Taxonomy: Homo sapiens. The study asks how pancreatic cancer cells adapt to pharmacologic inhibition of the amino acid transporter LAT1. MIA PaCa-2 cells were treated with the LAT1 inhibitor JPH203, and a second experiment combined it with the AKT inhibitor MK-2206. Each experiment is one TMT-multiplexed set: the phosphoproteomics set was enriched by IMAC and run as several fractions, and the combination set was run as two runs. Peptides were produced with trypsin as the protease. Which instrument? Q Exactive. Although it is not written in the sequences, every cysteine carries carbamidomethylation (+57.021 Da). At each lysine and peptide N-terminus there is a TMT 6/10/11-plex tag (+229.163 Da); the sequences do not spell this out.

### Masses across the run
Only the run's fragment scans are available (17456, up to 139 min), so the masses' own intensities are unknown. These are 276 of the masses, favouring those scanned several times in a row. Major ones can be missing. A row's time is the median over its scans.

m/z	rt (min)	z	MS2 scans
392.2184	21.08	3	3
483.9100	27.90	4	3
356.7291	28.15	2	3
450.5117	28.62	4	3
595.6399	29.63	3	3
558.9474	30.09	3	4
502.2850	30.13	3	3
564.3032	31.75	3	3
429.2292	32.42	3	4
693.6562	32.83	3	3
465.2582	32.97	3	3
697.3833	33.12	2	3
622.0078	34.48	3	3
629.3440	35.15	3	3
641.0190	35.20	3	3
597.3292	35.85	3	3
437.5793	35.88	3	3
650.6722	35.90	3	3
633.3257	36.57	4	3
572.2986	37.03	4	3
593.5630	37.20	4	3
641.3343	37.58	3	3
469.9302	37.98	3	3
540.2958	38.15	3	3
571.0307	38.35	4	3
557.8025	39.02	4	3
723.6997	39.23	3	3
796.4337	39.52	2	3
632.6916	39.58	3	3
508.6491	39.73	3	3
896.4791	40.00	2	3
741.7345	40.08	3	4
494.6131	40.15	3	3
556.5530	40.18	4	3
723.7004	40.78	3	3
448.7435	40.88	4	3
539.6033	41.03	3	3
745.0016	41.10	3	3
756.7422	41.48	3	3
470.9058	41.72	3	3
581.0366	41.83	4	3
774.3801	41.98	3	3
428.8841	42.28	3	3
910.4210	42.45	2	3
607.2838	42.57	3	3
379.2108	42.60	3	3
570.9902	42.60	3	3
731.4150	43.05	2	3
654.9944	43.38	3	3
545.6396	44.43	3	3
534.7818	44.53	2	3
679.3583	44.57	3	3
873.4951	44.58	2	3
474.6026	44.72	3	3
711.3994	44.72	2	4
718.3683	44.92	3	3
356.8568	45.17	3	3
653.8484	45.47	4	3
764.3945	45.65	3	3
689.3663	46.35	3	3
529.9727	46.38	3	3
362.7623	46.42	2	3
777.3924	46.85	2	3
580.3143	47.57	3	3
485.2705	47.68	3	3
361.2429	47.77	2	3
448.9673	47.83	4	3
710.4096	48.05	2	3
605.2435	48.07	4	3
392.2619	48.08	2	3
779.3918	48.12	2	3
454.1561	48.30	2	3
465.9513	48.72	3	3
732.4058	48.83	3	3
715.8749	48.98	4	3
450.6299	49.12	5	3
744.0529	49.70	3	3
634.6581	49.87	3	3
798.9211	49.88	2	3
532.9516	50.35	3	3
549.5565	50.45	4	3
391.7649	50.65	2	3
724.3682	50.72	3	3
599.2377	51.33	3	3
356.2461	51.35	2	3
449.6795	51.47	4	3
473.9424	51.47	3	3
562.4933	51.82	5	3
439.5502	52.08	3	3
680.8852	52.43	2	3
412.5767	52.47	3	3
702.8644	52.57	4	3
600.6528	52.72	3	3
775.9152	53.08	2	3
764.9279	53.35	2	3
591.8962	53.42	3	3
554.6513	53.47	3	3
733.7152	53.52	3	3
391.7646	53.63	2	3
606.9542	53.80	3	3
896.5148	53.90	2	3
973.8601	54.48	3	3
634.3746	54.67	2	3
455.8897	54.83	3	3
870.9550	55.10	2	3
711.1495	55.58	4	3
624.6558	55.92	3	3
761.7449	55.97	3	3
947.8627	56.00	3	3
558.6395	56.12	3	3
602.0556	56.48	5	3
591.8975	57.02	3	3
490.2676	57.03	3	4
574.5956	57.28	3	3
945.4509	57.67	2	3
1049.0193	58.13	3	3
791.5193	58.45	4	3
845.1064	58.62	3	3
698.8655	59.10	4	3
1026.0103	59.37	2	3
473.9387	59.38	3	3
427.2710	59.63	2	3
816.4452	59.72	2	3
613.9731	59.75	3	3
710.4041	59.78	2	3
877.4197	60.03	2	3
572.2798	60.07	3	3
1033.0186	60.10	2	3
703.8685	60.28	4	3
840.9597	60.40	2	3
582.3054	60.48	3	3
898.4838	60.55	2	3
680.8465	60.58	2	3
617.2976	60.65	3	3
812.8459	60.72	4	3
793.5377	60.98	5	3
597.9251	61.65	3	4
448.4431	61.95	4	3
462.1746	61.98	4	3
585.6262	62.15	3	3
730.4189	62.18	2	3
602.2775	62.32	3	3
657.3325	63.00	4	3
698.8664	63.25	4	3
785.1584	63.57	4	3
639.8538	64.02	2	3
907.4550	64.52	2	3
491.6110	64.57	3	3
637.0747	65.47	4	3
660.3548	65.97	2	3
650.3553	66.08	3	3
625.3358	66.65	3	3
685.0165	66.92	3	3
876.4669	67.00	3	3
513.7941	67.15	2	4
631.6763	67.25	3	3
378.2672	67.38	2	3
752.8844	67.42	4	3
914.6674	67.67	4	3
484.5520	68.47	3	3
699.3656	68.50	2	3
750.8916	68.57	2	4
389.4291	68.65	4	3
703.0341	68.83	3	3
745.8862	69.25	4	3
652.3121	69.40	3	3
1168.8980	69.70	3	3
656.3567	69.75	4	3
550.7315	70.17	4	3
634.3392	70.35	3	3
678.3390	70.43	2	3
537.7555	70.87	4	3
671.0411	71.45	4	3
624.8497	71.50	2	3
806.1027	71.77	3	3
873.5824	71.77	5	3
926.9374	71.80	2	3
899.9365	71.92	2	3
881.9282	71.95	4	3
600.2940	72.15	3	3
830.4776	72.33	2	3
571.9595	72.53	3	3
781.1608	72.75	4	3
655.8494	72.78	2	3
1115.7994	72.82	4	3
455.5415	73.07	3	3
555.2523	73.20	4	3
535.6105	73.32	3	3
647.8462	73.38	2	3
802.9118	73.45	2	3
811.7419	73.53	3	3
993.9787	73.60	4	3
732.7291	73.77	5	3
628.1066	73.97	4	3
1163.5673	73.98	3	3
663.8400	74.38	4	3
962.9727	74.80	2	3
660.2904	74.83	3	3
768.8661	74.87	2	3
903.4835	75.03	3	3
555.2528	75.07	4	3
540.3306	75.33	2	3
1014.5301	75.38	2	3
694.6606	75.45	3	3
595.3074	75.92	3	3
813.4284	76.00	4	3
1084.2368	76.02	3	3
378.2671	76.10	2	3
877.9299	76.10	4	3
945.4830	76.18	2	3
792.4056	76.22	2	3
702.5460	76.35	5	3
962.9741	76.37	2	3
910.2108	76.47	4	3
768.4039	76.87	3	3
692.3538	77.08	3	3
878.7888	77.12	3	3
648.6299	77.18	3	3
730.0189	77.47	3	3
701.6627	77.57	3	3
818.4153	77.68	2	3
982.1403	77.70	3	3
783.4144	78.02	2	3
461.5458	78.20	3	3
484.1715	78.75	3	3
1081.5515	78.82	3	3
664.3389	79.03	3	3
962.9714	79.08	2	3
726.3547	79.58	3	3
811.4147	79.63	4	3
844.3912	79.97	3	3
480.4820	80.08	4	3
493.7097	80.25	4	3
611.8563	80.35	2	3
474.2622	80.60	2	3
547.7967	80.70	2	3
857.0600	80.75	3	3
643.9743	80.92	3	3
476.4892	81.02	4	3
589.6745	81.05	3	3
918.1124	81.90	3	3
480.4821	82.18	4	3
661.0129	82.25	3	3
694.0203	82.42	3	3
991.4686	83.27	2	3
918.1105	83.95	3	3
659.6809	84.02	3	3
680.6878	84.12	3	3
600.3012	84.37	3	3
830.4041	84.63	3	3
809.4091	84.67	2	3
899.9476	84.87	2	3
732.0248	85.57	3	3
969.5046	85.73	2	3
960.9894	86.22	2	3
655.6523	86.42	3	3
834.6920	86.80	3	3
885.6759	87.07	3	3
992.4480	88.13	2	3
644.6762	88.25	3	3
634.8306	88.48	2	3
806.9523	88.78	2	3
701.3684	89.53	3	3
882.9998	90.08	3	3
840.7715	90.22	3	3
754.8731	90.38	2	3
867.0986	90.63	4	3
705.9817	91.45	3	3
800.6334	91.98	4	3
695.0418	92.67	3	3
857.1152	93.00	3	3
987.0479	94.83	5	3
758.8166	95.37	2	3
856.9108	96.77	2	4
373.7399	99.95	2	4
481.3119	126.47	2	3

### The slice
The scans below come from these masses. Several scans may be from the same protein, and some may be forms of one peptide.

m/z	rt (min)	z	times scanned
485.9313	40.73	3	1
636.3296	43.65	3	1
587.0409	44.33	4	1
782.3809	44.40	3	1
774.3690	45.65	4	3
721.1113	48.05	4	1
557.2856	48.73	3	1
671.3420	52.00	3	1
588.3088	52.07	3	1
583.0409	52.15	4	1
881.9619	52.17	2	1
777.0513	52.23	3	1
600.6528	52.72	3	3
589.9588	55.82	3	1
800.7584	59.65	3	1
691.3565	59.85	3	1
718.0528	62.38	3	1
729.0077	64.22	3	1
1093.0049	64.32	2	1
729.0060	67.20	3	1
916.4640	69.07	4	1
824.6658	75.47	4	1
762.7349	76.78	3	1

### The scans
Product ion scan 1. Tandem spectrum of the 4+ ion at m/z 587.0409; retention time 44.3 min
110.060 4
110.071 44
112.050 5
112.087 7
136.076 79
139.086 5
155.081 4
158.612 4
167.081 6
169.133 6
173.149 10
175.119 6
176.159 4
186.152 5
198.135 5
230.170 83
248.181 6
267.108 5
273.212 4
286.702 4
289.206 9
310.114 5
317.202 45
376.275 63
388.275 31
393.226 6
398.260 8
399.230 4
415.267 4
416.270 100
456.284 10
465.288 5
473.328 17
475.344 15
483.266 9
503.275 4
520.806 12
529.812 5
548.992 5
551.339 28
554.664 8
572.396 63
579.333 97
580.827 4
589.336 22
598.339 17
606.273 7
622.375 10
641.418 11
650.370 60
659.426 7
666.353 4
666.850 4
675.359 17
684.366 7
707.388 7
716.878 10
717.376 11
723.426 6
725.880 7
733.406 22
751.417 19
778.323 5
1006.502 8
Annotated peaks:
mz,ion
110.071,Imm-H
112.087,Imm-R-NH3
136.076,Imm-Y
230.170,intact tag
267.108,int. HE
286.702,y3++
289.206,a1+
310.114,int. GDH
317.202,b1+
376.275,y1+
388.275,a2+
398.260,b2-H2O+
416.270,b2+
456.284,y6-H3PO4++
475.344,y2+
520.806,y7-H3PO4++
551.339,a3+
572.396,y3+
579.333,b3+
589.336,y8-H3PO4++
622.375,a4+
641.418,y4-H3PO4+
650.370,b4+
675.359,y10-H3PO4++
723.426,a5+
733.406,b5-H2O+
751.417,b5+
1006.502,b8-CH4SO+
Suggested sequence: SVYATM(ox)GDHENRS(ph)PVK
ID confidence: 0.99

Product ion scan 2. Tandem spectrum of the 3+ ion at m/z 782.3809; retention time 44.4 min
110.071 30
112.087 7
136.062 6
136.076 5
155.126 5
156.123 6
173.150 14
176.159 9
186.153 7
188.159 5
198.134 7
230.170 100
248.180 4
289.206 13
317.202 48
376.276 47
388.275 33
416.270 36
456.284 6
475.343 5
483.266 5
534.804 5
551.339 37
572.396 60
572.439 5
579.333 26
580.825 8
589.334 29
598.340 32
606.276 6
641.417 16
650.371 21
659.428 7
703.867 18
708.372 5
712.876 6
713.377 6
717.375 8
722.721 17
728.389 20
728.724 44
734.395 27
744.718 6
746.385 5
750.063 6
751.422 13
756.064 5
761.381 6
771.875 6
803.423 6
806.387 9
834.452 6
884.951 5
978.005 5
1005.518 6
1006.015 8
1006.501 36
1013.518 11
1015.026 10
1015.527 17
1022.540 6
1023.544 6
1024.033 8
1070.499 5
Same neutral mass as scan 1, at another charge and at about the same time. Shared peaks include that scan's b1+, b2+, b3+, b4+, b5+, y1+, y2+ and y3+.
Annotated peaks:
mz,ion
110.071,Imm-H
112.087,Imm-R-NH3
136.076,Imm-Y
230.170,intact tag
289.206,a1+
317.202,b1+
376.276,y1+
388.275,a2+
416.270,b2+
456.284,y6-H3PO4++
475.343,y2+
551.339,a3+
572.396,y3+
579.333,b3+
589.334,y8-H3PO4++
641.417,y4-H3PO4+
650.371,b4+
751.422,b5+
834.452,b6-CH4SO+
1006.501,b8-CH4SO+
1070.499,b8+
Suggested sequence: SVYATM(ox)GDHENRS(ph)PVK
ID confidence: 0.99

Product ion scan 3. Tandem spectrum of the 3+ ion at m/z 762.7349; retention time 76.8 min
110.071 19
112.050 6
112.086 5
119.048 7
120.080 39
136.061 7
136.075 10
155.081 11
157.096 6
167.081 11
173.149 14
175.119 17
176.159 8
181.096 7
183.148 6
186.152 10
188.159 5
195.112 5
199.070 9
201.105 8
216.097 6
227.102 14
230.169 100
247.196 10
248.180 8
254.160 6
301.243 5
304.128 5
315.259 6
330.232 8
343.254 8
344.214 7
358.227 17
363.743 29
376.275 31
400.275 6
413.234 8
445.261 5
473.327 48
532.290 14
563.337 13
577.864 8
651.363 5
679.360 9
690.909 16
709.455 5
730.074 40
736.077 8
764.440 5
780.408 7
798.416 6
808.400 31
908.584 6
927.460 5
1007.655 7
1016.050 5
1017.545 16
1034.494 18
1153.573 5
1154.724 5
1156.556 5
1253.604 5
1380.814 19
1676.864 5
Annotated peaks:
mz,ion
112.086,Imm-R-NH3
120.080,Imm-F
227.102,int. EP
230.169,intact tag
254.160,int. PR
330.232,a1+
358.227,b1+
363.743,y4++
376.275,y1+
445.261,b2+
473.327,y2+
532.290,b3+
577.864,y8-H3PO4++
651.363,a4+
679.360,b4+
690.909,y10-H3PO4++
709.455,y4-NH3+
730.074,parent-H3PO4+++
780.408,a5+
808.400,b5+
908.584,y6-H3PO4+
1007.655,y7-H3PO4+
1034.494,b7+
1154.724,y8-H3PO4+
1380.814,y10-H3PO4+
Suggested sequence: QSSFEPEFVIS(ph)PRPK
ID confidence: 0.99

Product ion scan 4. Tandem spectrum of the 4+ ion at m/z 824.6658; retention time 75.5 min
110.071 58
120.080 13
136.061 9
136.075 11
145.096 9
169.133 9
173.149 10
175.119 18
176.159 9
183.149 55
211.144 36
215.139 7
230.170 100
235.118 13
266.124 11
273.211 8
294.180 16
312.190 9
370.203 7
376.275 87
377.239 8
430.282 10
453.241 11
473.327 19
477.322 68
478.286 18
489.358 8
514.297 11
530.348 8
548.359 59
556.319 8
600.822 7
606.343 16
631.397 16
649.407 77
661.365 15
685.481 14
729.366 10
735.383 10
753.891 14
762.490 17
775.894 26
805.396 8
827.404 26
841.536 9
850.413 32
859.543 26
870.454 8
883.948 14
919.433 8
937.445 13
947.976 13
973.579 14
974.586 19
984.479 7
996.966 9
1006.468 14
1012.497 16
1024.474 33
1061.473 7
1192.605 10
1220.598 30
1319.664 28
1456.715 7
Annotated peaks:
mz,ion
110.071,Imm-H
120.080,Imm-F
183.149,int. PL-CO
211.144,int. PL
215.139,int. LT
230.170,intact tag
266.124,int. HQ
294.180,int. PLT-H2O
312.190,int. PLT
376.275,y1+
477.322,y2+
478.286,b2+
530.348,y3-H2O+
548.359,y3+
606.343,b3+
631.397,y4-H2O+
649.407,y4+
735.383,b4+
762.490,y5+
827.404,b13-H3PO4++
841.536,y6-H2O+
850.413,b5+
859.543,y6+
883.948,b14-H3PO4++
919.433,b6-H2O+
937.445,b6+
947.976,b15-H3PO4++
996.966,b15++
1006.468,b7-H2O+
1012.497,b16-H3PO4++
1024.474,b7+
1192.605,a9+
1220.598,b9+
1319.664,b10+
1456.715,b11+
Suggested sequence: TFQEDSSPVVHQS(ph)LQEVSEPLTATK
ID confidence: 0.99

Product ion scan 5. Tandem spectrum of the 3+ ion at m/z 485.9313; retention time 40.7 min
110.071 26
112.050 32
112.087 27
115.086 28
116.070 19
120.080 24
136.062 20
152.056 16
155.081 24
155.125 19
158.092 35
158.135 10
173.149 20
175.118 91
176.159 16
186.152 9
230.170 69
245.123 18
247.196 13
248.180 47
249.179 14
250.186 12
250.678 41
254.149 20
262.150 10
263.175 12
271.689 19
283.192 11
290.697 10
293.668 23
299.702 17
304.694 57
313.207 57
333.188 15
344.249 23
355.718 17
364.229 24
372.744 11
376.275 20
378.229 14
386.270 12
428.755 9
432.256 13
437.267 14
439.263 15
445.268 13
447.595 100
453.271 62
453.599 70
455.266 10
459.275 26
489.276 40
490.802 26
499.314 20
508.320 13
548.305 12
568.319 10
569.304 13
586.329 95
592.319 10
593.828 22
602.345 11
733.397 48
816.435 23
Annotated peaks:
mz,ion
112.087,Imm-R-NH3
120.080,Imm-F
158.092,y1-NH3+
175.118,y1+
230.170,intact tag
245.123,y2-NH3+
254.149,int. PGV
262.150,y2+
263.175,b2-NH3++
271.689,b2++
293.668,y6++
313.207,b3-H3PO4++
333.188,y3+
386.270,b1+
432.256,y4+
453.271,parent-H3PO4+++
489.276,y5+
568.319,y6-H2O+
569.304,y6-NH3+
586.329,y6+
733.397,y7+
816.435,y8-H3PO4+
Suggested sequence: RRT(ph)FPGVASR
ID confidence: 0.99

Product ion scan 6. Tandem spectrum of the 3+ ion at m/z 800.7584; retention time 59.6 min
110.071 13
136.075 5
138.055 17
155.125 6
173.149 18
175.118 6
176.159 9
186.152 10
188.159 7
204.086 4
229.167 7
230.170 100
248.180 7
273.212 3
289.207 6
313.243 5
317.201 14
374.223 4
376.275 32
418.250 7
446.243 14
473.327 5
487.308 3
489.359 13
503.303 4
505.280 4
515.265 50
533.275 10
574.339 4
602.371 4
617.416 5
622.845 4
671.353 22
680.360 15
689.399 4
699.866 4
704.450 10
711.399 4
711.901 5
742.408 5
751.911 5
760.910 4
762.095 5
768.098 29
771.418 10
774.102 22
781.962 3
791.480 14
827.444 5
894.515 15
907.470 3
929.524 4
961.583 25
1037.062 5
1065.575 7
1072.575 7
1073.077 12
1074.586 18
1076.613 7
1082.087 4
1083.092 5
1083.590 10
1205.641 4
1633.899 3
Annotated peaks:
mz,ion
230.170,intact tag
289.207,a1+
317.201,b1+
376.275,y1+
418.250,a2+
446.243,b2+
489.359,y2+
515.265,b3-H3PO4+
617.416,y3+
671.353,b8-H3PO4++
699.866,b9-H3PO4++
704.450,y4+
768.098,parent-H3PO4+++
781.962,y10++
791.480,y5+
827.444,int. PQKED
894.515,y12++
907.470,b13-H3PO4++
961.583,y7+
1076.613,y8+
Suggested sequence: SES(ph)PQKEDGLSSQLK
ID confidence: 0.99

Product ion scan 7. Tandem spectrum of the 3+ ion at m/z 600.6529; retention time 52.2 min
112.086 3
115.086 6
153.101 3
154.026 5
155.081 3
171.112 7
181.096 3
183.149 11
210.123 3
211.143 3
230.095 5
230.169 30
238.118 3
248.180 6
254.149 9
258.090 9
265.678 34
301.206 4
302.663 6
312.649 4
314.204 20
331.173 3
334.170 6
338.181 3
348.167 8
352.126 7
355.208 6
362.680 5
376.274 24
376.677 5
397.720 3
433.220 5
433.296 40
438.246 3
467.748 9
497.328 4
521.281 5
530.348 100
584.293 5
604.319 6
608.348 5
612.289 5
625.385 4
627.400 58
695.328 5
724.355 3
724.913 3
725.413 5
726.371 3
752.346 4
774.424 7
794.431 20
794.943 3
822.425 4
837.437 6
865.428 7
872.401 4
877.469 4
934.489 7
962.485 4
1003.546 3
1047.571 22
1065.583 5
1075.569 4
Annotated peaks: no assignments
Suggested sequence: not identified

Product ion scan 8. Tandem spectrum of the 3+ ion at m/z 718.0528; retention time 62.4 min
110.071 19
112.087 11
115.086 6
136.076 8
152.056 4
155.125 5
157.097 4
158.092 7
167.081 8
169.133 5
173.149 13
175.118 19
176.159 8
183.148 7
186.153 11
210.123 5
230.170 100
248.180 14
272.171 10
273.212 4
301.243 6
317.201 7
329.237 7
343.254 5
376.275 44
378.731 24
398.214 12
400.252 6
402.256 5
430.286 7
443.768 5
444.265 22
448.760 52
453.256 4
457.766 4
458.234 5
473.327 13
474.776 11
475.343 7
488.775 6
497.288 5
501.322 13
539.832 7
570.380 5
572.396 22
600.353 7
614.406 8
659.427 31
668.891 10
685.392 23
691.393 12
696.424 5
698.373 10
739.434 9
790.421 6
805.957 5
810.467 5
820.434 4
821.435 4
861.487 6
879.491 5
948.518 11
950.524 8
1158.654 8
Annotated peaks:
mz,ion
112.087,Imm-R-NH3
157.097,int. VG
230.170,intact tag
301.243,a1+
329.237,b1+
376.275,y1+
378.731,b5++
444.265,b2+
448.760,b7-H3PO4++
475.343,y2+
497.288,b8-H3PO4++
572.396,y3+
600.353,b4+
659.427,y4+
685.392,parent-H3PO4+++
698.373,b12-H3PO4++
739.434,b5-NH3+
790.421,b14-H3PO4++
805.957,y14-H3PO4++
810.467,b6-NH3+
861.487,y6+
948.518,y7+
1158.654,y9+
Suggested sequence: VDVGRAS(ph)PLSSDSPVK
ID confidence: 0.99

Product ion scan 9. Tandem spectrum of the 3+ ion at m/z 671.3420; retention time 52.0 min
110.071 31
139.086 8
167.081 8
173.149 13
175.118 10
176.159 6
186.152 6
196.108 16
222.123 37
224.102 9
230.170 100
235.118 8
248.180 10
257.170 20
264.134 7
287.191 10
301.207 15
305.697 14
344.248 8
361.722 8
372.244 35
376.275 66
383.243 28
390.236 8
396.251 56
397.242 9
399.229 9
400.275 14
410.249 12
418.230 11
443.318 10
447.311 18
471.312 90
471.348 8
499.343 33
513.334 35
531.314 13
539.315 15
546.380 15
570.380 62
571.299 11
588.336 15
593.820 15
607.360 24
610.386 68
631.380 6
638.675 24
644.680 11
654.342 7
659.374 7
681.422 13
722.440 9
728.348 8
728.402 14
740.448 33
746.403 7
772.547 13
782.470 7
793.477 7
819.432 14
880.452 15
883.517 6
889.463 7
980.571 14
Annotated peaks:
mz,ion
230.170,intact tag
287.191,b1+
376.275,y1+
390.236,a2+
418.230,b2+
531.314,b3+
588.336,b4+
593.820,y9++
607.360,y4+
631.380,a5+
638.675,parent-H3PO4+++
654.342,b11-H3PO4++
659.374,b5+
819.432,y6+
Suggested sequence: GMLGAS(ph)PNRPDSSGK
ID confidence: 0.99

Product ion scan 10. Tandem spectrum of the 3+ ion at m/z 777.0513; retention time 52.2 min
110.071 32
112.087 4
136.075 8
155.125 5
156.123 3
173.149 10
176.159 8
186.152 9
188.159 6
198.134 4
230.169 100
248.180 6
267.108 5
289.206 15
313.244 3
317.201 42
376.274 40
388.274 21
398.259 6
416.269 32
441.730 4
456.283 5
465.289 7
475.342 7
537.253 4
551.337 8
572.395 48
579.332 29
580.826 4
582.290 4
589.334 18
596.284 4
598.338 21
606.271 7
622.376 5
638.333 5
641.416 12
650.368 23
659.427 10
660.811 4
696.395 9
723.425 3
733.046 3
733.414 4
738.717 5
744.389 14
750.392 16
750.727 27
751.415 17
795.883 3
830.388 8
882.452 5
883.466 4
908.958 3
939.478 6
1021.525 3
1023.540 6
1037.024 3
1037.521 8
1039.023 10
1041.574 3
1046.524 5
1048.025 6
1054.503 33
Against scan 2, the neutral mass is about 15.99 Da lighter. Shared peaks include that scan's b1+, b2+, b3+, b4+, b5+, y1+, y2+ and y3+. Shifted by that mass: scan 2's b8+ to 1054.503.
Annotated peaks:
mz,ion
110.071,Imm-H
112.087,Imm-R-NH3
136.075,Imm-Y
230.169,intact tag
267.108,int. HE
289.206,a1+
317.201,b1+
376.274,y1+
388.274,a2+
398.259,b2-H2O+
416.269,b2+
456.283,y6-H3PO4++
475.342,y2+
537.253,int. HENR
551.337,a3+
572.395,y3+
579.332,b3+
589.334,y8-H3PO4++
596.284,b9++
622.376,a4+
641.416,y4-H3PO4+
650.368,b4+
660.811,b10++
723.425,a5+
744.389,parent-H3PO4+++
751.415,b5+
795.883,b12++
830.388,b13-H3PO4++
882.452,b6+
939.478,b7+
1054.503,b8+
Suggested sequence: SVYATMGDHENRS(ph)PVK
ID confidence: 0.99

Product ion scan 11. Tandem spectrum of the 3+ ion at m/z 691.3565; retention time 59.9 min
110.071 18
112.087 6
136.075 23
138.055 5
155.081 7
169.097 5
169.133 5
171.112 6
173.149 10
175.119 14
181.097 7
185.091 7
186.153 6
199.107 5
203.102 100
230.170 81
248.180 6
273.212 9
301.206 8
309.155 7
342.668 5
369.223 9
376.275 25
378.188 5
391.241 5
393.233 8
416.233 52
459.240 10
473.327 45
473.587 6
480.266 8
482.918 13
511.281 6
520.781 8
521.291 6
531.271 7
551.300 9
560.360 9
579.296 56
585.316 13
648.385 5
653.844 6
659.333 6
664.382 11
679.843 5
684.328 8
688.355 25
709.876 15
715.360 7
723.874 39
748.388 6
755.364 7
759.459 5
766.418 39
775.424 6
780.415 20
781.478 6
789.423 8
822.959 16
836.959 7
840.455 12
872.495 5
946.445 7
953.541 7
Annotated peaks:
mz,ion
110.071,Imm-H
112.087,Imm-R-NH3
136.075,Imm-Y
185.091,y2-H2O+
203.102,y2+
230.170,intact tag
273.212,a1+
301.206,b1+
416.233,b2+
551.300,a3+
579.296,b3+
585.316,b8++
653.844,b9++
688.355,b10-H3PO4++
723.874,b11-H3PO4++
780.415,b12-H3PO4++
836.959,b13-H3PO4++
Suggested sequence: ADYIPSHRHS(ph)AIIVPS
ID confidence: 0.35
Alternatives: none of these (prob. 0.65)

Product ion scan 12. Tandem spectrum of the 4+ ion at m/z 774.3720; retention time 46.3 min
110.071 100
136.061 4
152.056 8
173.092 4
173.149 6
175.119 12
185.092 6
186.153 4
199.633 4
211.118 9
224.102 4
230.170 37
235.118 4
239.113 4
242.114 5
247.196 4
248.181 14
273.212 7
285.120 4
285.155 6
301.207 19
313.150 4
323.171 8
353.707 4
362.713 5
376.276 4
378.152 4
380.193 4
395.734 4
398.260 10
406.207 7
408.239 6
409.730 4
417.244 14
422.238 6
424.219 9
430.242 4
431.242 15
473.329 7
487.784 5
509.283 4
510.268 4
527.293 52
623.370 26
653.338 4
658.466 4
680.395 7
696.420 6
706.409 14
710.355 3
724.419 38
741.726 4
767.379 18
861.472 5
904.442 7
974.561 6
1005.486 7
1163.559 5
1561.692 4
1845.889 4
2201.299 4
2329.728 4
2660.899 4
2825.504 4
Annotated peaks:
mz,ion
110.071,Imm-H
173.092,int. AT
175.119,y1+
185.092,int. PS
211.118,int. TH-CO
224.102,int. PSG-H2O
230.170,intact tag
239.113,int. TH
242.114,int. PSG
273.212,a1+
301.207,b1+
313.150,int. PSGA
323.171,int. PPQ
398.260,b2+
422.238,b6-H2O++
424.219,int. PPQT
430.242,y4+
431.242,b6++
487.784,b7++
509.283,y5-H2O+
510.268,y5-NH3+
527.293,y5+
623.370,b4+
653.338,y7-H3PO4+
696.420,a5+
706.409,b5-H2O+
710.355,y8-H3PO4+
724.419,b5+
767.379,y9-H3PO4+
861.472,b6+
904.442,y10-H3PO4+
974.561,b7+
1005.486,y11-H3PO4+
1163.559,y13-H3PO4+
Suggested sequence: APPQTHLPSGASSGTGSASATHGGGS(ph)PPGTR
ID confidence: 0.99

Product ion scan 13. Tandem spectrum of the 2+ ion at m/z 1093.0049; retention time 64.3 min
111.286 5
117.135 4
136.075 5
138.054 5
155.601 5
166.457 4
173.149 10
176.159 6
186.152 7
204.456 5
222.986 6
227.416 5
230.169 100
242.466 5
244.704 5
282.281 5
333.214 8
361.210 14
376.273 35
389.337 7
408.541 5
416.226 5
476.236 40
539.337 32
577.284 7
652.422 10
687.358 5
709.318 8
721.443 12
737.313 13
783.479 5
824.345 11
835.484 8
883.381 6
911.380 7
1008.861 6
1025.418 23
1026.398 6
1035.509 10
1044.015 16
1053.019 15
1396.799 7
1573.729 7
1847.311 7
Annotated peaks:
mz,ion
136.075,Imm-Y
230.169,intact tag
333.214,a1+
361.210,b1+
376.273,y1+
476.236,b2+
539.337,y2+
577.284,b3+
652.422,y3+
709.318,a4+
721.443,y4-H3PO4+
737.313,b4+
824.345,b5+
835.484,y5-H3PO4+
883.381,a6+
911.380,b6+
1025.418,b7+
1044.015,parent-H3PO4++
Suggested sequence: MDTCSSNLNNS(ph)IYK
ID confidence: 0.99

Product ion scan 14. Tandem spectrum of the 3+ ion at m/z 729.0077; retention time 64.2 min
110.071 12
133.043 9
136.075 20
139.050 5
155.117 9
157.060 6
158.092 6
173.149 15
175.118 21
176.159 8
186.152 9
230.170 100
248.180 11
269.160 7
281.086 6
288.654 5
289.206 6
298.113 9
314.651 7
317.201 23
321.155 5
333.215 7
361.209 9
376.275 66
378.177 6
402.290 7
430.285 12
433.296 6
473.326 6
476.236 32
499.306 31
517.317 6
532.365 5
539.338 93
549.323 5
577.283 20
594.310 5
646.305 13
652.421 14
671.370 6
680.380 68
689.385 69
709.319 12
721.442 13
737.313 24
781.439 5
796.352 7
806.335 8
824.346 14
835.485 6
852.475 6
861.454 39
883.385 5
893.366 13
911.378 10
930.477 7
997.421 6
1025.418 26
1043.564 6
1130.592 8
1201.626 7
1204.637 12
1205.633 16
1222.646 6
The same neutral mass as scan 13, in a different charge state and at about the same time. Shared peaks include scan 13's b3+, b4+, b5+, b6+, b7+, y1+, y2+ and y3+.
Annotated peaks:
mz,ion
133.043,Imm-C(cam)
136.075,Imm-Y
230.170,intact tag
333.215,a1+
361.209,b1+
376.275,y1+
476.236,b2+
539.338,y2+
577.283,b3+
652.421,y3+
709.319,a4+
721.442,y4-H3PO4+
737.313,b4+
796.352,y11-NH3++
806.335,b5-H2O+
824.346,b5+
835.485,y5-H3PO4+
883.385,a6+
893.366,b6-H2O+
911.378,b6+
997.421,a7+
1025.418,b7+
Suggested sequence: MDTCSSNLNNS(ph)IYK
ID confidence: 0.99

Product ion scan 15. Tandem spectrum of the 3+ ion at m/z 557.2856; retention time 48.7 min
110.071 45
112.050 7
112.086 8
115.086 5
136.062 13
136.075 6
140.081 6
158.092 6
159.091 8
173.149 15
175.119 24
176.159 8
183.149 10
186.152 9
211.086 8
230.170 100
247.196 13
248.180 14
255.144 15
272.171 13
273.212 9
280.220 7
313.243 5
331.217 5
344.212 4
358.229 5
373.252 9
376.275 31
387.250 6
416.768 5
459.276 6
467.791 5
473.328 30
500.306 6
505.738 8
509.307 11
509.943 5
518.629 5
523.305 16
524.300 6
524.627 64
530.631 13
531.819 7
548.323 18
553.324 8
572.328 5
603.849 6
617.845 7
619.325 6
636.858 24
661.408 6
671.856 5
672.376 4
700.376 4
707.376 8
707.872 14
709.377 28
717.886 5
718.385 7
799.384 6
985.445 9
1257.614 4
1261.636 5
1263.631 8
Annotated peaks:
mz,ion
112.086,Imm-R-NH3
158.092,y1-NH3+
159.091,Imm-W
175.119,y1+
230.170,intact tag
255.144,y2-NH3+
272.171,y2+
387.250,b3++
459.276,b5++
523.305,b6++
524.627,parent-H3PO4+++
799.384,y7-H3PO4+
985.445,y9-H3PO4+
Suggested sequence: KGESGQS(ph)WPR
ID confidence: 0.98

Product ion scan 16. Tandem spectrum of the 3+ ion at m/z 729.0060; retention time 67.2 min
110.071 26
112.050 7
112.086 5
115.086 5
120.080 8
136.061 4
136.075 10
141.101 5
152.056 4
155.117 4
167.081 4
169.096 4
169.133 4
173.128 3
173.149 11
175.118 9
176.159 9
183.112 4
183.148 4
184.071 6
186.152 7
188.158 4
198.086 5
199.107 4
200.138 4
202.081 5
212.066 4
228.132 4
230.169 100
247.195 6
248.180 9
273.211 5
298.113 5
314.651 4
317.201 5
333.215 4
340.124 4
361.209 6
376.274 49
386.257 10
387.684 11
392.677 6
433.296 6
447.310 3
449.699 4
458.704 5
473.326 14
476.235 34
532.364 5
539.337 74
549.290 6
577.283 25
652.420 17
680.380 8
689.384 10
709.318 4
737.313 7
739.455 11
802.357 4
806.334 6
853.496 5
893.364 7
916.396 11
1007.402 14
Same neutral mass as scan 13, in a different charge state, but 3 min later. A modification may sit on another residue here, which would move the fragments between the two sites. The peaks in common include that scan's b1+, b2+, b3+, b4+, y1+, y2+ and y3+.
Annotated peaks:
mz,ion
136.075,Imm-Y
184.071,int. SN-H2O
200.138,int. NL-CO
202.081,int. SN
228.132,int. NL
230.169,intact tag
333.215,a1+
361.209,b1+
376.274,y1+
476.235,b2+
539.337,y2+
549.290,a3+
577.283,b3+
652.420,y3+
709.318,a4+
737.313,b4+
739.455,y4+
806.334,b5-H3PO4+
853.496,y5+
893.364,b6-H3PO4+
1007.402,b7-H3PO4+
Suggested sequence: MDTCS(ph)SNLNNSIYK
ID confidence: 0.60
Alternatives: MDTCSS(ph)NLNNSIYK (prob. 0.35)
Too few site-determining ions to place the modification firmly.

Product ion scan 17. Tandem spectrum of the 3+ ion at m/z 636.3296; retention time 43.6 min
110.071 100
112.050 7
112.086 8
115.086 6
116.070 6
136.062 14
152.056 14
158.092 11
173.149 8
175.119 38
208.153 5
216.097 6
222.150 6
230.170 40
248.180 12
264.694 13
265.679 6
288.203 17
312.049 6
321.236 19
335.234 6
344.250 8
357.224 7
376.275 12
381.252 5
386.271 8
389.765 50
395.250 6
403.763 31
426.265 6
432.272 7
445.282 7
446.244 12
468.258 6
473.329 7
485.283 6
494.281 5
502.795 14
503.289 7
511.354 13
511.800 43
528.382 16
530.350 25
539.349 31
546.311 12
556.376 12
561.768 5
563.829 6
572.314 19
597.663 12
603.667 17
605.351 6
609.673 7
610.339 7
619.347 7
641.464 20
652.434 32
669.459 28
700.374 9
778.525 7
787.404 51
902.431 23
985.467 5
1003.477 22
Annotated peaks:
mz,ion
110.071,Imm-H
112.086,Imm-R-NH3
158.092,y1-NH3+
175.119,y1+
216.097,int. SQ
222.150,b2++
230.170,intact tag
288.203,y2+
335.234,b4++
357.224,y3-H3PO4+
386.271,b1+
395.250,b5-NH3++
403.763,b5++
426.265,b2-NH3+
445.282,b6-H2O++
485.283,y4-H3PO4+
502.795,b7-H2O++
503.289,b7-NH3++
511.800,b7++
528.382,a3+
539.349,b3-NH3+
546.311,b8-H2O++
556.376,b3+
572.314,y5-H3PO4+
603.667,parent-H3PO4+++
610.339,b9-H2O++
619.347,b9++
641.464,a4+
652.434,b4-NH3+
669.459,b4+
700.374,y6-H3PO4+
787.404,y7-H3PO4+
902.431,y8-H3PO4+
1003.477,y9-H3PO4+
Suggested sequence: RGILHTDSQSQS(ph)LR
ID confidence: 0.80
Alternatives: RGILHTDSQS(ph)QSLR (prob. 0.15)
Too few site-determining ions to place the modification firmly.

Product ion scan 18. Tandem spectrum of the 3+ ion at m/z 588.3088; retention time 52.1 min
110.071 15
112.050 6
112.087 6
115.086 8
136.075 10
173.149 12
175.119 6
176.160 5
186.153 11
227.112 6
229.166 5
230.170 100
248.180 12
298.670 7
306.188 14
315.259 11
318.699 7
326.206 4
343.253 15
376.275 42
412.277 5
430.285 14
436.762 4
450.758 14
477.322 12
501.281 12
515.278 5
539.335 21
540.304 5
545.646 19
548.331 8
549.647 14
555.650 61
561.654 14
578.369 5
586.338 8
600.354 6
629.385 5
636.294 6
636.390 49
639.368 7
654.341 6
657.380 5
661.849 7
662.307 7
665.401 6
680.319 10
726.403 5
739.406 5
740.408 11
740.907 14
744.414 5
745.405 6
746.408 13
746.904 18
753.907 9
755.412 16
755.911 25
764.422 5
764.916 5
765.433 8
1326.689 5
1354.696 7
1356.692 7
Annotated peaks:
mz,ion
112.087,Imm-R-NH3
136.075,Imm-Y
230.170,intact tag
315.259,a1+
318.699,y3++
343.253,b1+
376.275,y1+
412.277,b2-H2O+
430.285,b2+
450.758,b7-H3PO4++
515.278,b8-H3PO4++
539.335,y2+
540.304,y7++
555.650,parent-H3PO4+++
586.338,b4-H3PO4+
636.390,y3+
657.380,b5-H3PO4+
661.849,y10-H3PO4++
744.414,b6-H3PO4+
765.433,y4+
Suggested sequence: LSSS(ph)ASREPYK
ID confidence: 0.65
Alternatives: LSS(ph)SASREPYK (prob. 0.30)
Too few site-determining ions to place the modification firmly.

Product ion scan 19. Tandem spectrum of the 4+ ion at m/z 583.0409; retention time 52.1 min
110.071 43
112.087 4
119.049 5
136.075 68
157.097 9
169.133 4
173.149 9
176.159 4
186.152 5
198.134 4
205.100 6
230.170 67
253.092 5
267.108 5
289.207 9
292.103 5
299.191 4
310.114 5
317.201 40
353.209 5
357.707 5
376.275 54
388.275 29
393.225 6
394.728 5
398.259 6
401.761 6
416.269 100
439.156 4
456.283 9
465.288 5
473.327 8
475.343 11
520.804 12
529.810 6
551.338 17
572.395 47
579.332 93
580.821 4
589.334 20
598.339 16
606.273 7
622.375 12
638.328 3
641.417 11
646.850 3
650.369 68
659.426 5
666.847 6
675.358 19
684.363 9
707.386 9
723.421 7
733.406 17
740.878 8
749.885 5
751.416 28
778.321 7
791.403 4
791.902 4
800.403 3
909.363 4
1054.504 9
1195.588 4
The same neutral mass as scan 10, at another charge and at about the same time. Recurring here: that scan's b2+, b3+, b4+, b5+, b8+, y1+, y2+ and y3+.
Annotated peaks:
mz,ion
110.071,Imm-H
112.087,Imm-R-NH3
136.075,Imm-Y
230.170,intact tag
253.092,int. DH
267.108,int. HE
289.207,a1+
310.114,int. GDH
317.201,b1+
376.275,y1+
388.275,a2+
398.259,b2-H2O+
416.269,b2+
439.156,int. GDHE
456.283,y6-H3PO4++
475.343,y2+
520.804,y7-H3PO4++
551.338,a3+
572.395,y3+
579.332,b3+
589.334,y8-H3PO4++
622.375,a4+
638.328,y8++
641.417,y4-H3PO4+
646.850,y9-H3PO4++
650.369,b4+
675.358,y10-H3PO4++
723.421,a5+
733.406,b5-H2O+
740.878,y11-H3PO4++
751.416,b5+
791.403,y12-H3PO4++
791.902,y12-H3PO4++ iso1
1054.504,b8+
Suggested sequence: SVYATMGDHENRS(ph)PVK
ID confidence: 0.99

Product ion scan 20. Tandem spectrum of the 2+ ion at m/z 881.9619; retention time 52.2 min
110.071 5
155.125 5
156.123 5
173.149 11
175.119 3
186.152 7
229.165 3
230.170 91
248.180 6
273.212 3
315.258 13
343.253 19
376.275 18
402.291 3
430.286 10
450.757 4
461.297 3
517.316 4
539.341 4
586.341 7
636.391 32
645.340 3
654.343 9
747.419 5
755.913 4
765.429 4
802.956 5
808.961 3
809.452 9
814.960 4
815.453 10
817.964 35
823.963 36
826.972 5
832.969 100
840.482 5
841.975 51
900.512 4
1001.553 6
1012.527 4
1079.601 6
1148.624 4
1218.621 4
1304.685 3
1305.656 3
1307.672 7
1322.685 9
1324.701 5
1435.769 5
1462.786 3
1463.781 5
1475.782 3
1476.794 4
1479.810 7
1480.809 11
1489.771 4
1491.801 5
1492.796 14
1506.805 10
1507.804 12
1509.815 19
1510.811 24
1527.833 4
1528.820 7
Annotated peaks:
mz,ion
230.170,intact tag
315.258,a1+
343.253,b1+
376.275,y1+
402.291,a2+
430.286,b2+
450.757,b7-H3PO4++
517.316,b3+
539.341,y2+
586.341,b4-H3PO4+
636.391,y3+
645.340,b10-H3PO4++
747.419,y4-H2O+
765.429,y4+
832.969,parent-H3PO4++
900.512,b7-H3PO4+
1079.601,y7+
1148.624,y8-H3PO4+
1322.685,y10-H3PO4+
Suggested sequence: LSSS(ph)ASREPYK
ID confidence: 0.95

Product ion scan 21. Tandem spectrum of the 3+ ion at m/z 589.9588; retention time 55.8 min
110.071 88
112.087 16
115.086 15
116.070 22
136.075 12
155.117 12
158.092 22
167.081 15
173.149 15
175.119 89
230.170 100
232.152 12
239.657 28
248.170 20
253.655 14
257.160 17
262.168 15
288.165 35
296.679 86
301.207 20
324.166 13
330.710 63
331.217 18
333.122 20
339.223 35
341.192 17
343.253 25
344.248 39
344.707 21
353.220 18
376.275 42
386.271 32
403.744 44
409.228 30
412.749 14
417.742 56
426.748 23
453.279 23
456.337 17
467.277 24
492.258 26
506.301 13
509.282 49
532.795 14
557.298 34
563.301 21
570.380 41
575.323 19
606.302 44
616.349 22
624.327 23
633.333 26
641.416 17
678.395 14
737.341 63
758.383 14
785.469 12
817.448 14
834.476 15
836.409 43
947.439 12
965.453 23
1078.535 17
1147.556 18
Annotated peaks:
mz,ion
110.071,Imm-H
112.087,Imm-R-NH3
158.092,y1-NH3+
175.119,y1+
230.170,intact tag
253.655,b2-NH3++
257.160,y2-NH3+
262.168,b2++
296.679,b3-H3PO4++
333.122,int. MNS
353.220,b4-H3PO4++
386.271,b1+
417.742,b5-H3PO4++
467.277,b6-H3PO4++
492.258,y4+
506.301,b2-NH3+
532.795,b7-H3PO4++
557.298,parent-H3PO4+++
606.302,y5+
633.333,b9-H3PO4++
737.341,y6+
834.476,b5-H3PO4+
836.409,y7+
947.439,y8-H2O+
965.453,y8+
1078.535,y9+
1147.556,y10-H3PO4+
Suggested sequence: RHS(ph)LEVMNSMVR
ID confidence: 0.99

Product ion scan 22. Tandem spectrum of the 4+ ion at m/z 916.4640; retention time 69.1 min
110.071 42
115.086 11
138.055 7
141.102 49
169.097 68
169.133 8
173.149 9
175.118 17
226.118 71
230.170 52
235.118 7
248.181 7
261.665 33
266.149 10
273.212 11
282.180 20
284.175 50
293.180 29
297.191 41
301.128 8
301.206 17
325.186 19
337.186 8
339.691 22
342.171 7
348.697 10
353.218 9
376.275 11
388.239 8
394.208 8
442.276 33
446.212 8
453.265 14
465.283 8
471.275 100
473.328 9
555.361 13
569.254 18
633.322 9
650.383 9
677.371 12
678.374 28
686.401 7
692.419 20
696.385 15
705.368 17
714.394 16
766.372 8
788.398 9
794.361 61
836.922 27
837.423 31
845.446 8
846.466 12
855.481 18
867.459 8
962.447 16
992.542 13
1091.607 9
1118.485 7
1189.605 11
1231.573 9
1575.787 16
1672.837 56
Annotated peaks:
mz,ion
110.071,Imm-H
175.118,y1+
226.118,int. PAG
230.170,intact tag
266.149,int. PAP
273.212,a1+
282.180,int. PAL
301.206,b1+
325.186,int. PAGV
337.186,int. PAPA
353.218,int. PALA
388.239,b2+
394.208,int. PQPA
442.276,y4+
471.275,b3-H3PO4+
555.361,y5+
569.254,b3+
692.419,y6+
696.385,b5-H3PO4+
766.372,a5+
788.398,y13++
794.361,b5+
836.922,y14++
837.423,y14++ iso1
855.481,y7+
962.447,b7+
992.542,y8+
1091.607,y9+
1575.787,y13+
1672.837,y14+
Suggested sequence: AST(ph)PQPAPAGVPALASQHPPEEEVHYHLPVAR
ID confidence: 0.90

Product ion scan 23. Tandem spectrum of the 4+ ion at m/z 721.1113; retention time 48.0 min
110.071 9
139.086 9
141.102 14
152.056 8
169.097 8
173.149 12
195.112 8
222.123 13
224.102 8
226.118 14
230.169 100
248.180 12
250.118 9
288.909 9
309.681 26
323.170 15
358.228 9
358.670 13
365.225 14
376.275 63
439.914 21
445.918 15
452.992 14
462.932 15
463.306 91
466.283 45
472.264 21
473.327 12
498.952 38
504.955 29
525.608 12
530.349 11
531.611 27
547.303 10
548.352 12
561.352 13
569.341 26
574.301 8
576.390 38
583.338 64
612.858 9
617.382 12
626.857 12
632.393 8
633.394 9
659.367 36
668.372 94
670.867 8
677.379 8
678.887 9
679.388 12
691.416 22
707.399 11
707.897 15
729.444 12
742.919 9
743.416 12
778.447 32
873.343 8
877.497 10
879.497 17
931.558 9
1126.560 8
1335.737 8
Annotated peaks:
mz,ion
110.071,Imm-H
195.112,int. PP
226.118,int. PQ
230.169,intact tag
323.170,int. PPQ
358.228,b1+
376.275,y1+
463.306,y2+
466.283,b4++
574.301,b3+
576.390,y3+
583.338,b6++
626.857,b7++
668.372,b8-H3PO4++
691.416,y4+
778.447,y5+
879.497,y6+
931.558,b4+
1126.560,y8+
1335.737,b8-H3PO4+
Suggested sequence: QSEKPHST(ph)PPQSCTSDLSK
ID confidence: 0.90

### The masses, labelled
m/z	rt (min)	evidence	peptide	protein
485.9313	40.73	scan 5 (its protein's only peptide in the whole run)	RRT(ph)FPGVASR	CDCA7 (rests on one peptide)
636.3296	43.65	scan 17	RGILHTDSQSQS(ph)LR (site uncertain)	PTPN14
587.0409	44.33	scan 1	SVYATM(ox)GDHENRS(ph)PVK	SPEN
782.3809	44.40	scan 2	SVYATM(ox)GDHENRS(ph)PVK	SPEN
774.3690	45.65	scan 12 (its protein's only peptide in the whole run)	APPQTHLPSGASSGTGSASATHGGGS(ph)PPGTR	BAG6 (rests on one peptide)
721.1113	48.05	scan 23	QSEKPHST(ph)PPQSCTSDLSK	SPEN
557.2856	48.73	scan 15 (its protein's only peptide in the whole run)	KGESGQS(ph)WPR	PTGES3 (rests on one peptide)
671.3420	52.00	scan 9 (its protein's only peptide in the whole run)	GMLGAS(ph)PNRPDSSGK	FAM219B (rests on one peptide)
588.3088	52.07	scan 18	LSSS(ph)ASREPYK (site uncertain)	YTHDC1
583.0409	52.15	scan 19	SVYATMGDHENRS(ph)PVK	SPEN
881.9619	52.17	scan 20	LSSS(ph)ASREPYK	YTHDC1
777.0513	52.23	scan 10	SVYATMGDHENRS(ph)PVK	SPEN
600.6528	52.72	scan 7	no label	-
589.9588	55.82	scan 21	RHS(ph)LEVMNSMVR	PTPN14
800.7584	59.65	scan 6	SES(ph)PQKEDGLSSQLK	SPEN
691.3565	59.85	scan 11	ADYIPSHRHS(ph)AIIVPS (only a guess)	PTPN14, if the peptide is right
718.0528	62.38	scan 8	VDVGRAS(ph)PLSSDSPVK	C2CD2
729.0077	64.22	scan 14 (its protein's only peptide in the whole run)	MDTCSSNLNNS(ph)IYK	F2R (rests on one peptide)
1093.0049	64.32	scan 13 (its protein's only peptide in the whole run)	MDTCSSNLNNS(ph)IYK	F2R (rests on one peptide)
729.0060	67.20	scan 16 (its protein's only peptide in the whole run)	MDTCS(ph)SNLNNSIYK (site uncertain)	F2R (rests on one peptide)
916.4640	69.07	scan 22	AST(ph)PQPAPAGVPALASQHPPEEEVHYHLPVAR	SPEN
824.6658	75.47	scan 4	TFQEDSSPVVHQS(ph)LQEVSEPLTATK	PTPN14
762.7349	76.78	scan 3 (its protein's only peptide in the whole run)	QSSFEPEFVIS(ph)PRPK	RMI1 (rests on one peptide)

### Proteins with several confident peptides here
- Scans 1, 2, 6, 10, 19, 22 and 23: 4 peptides of Msx2-interacting protein (SPEN, Q96T58). These scans cover residues 1906-1921, 2124-2138, 2386-2404 and 3137-3168 of its 3664 residues.
- Scans 4, 17 and 21: 3 peptides of Tyrosine-protein phosphatase non-receptor type 14 (PTPN14, Q15678). These scans cover residues 454-467, 608-632 and 640-651 of its 1187 residues. Scan 11 may belong here too.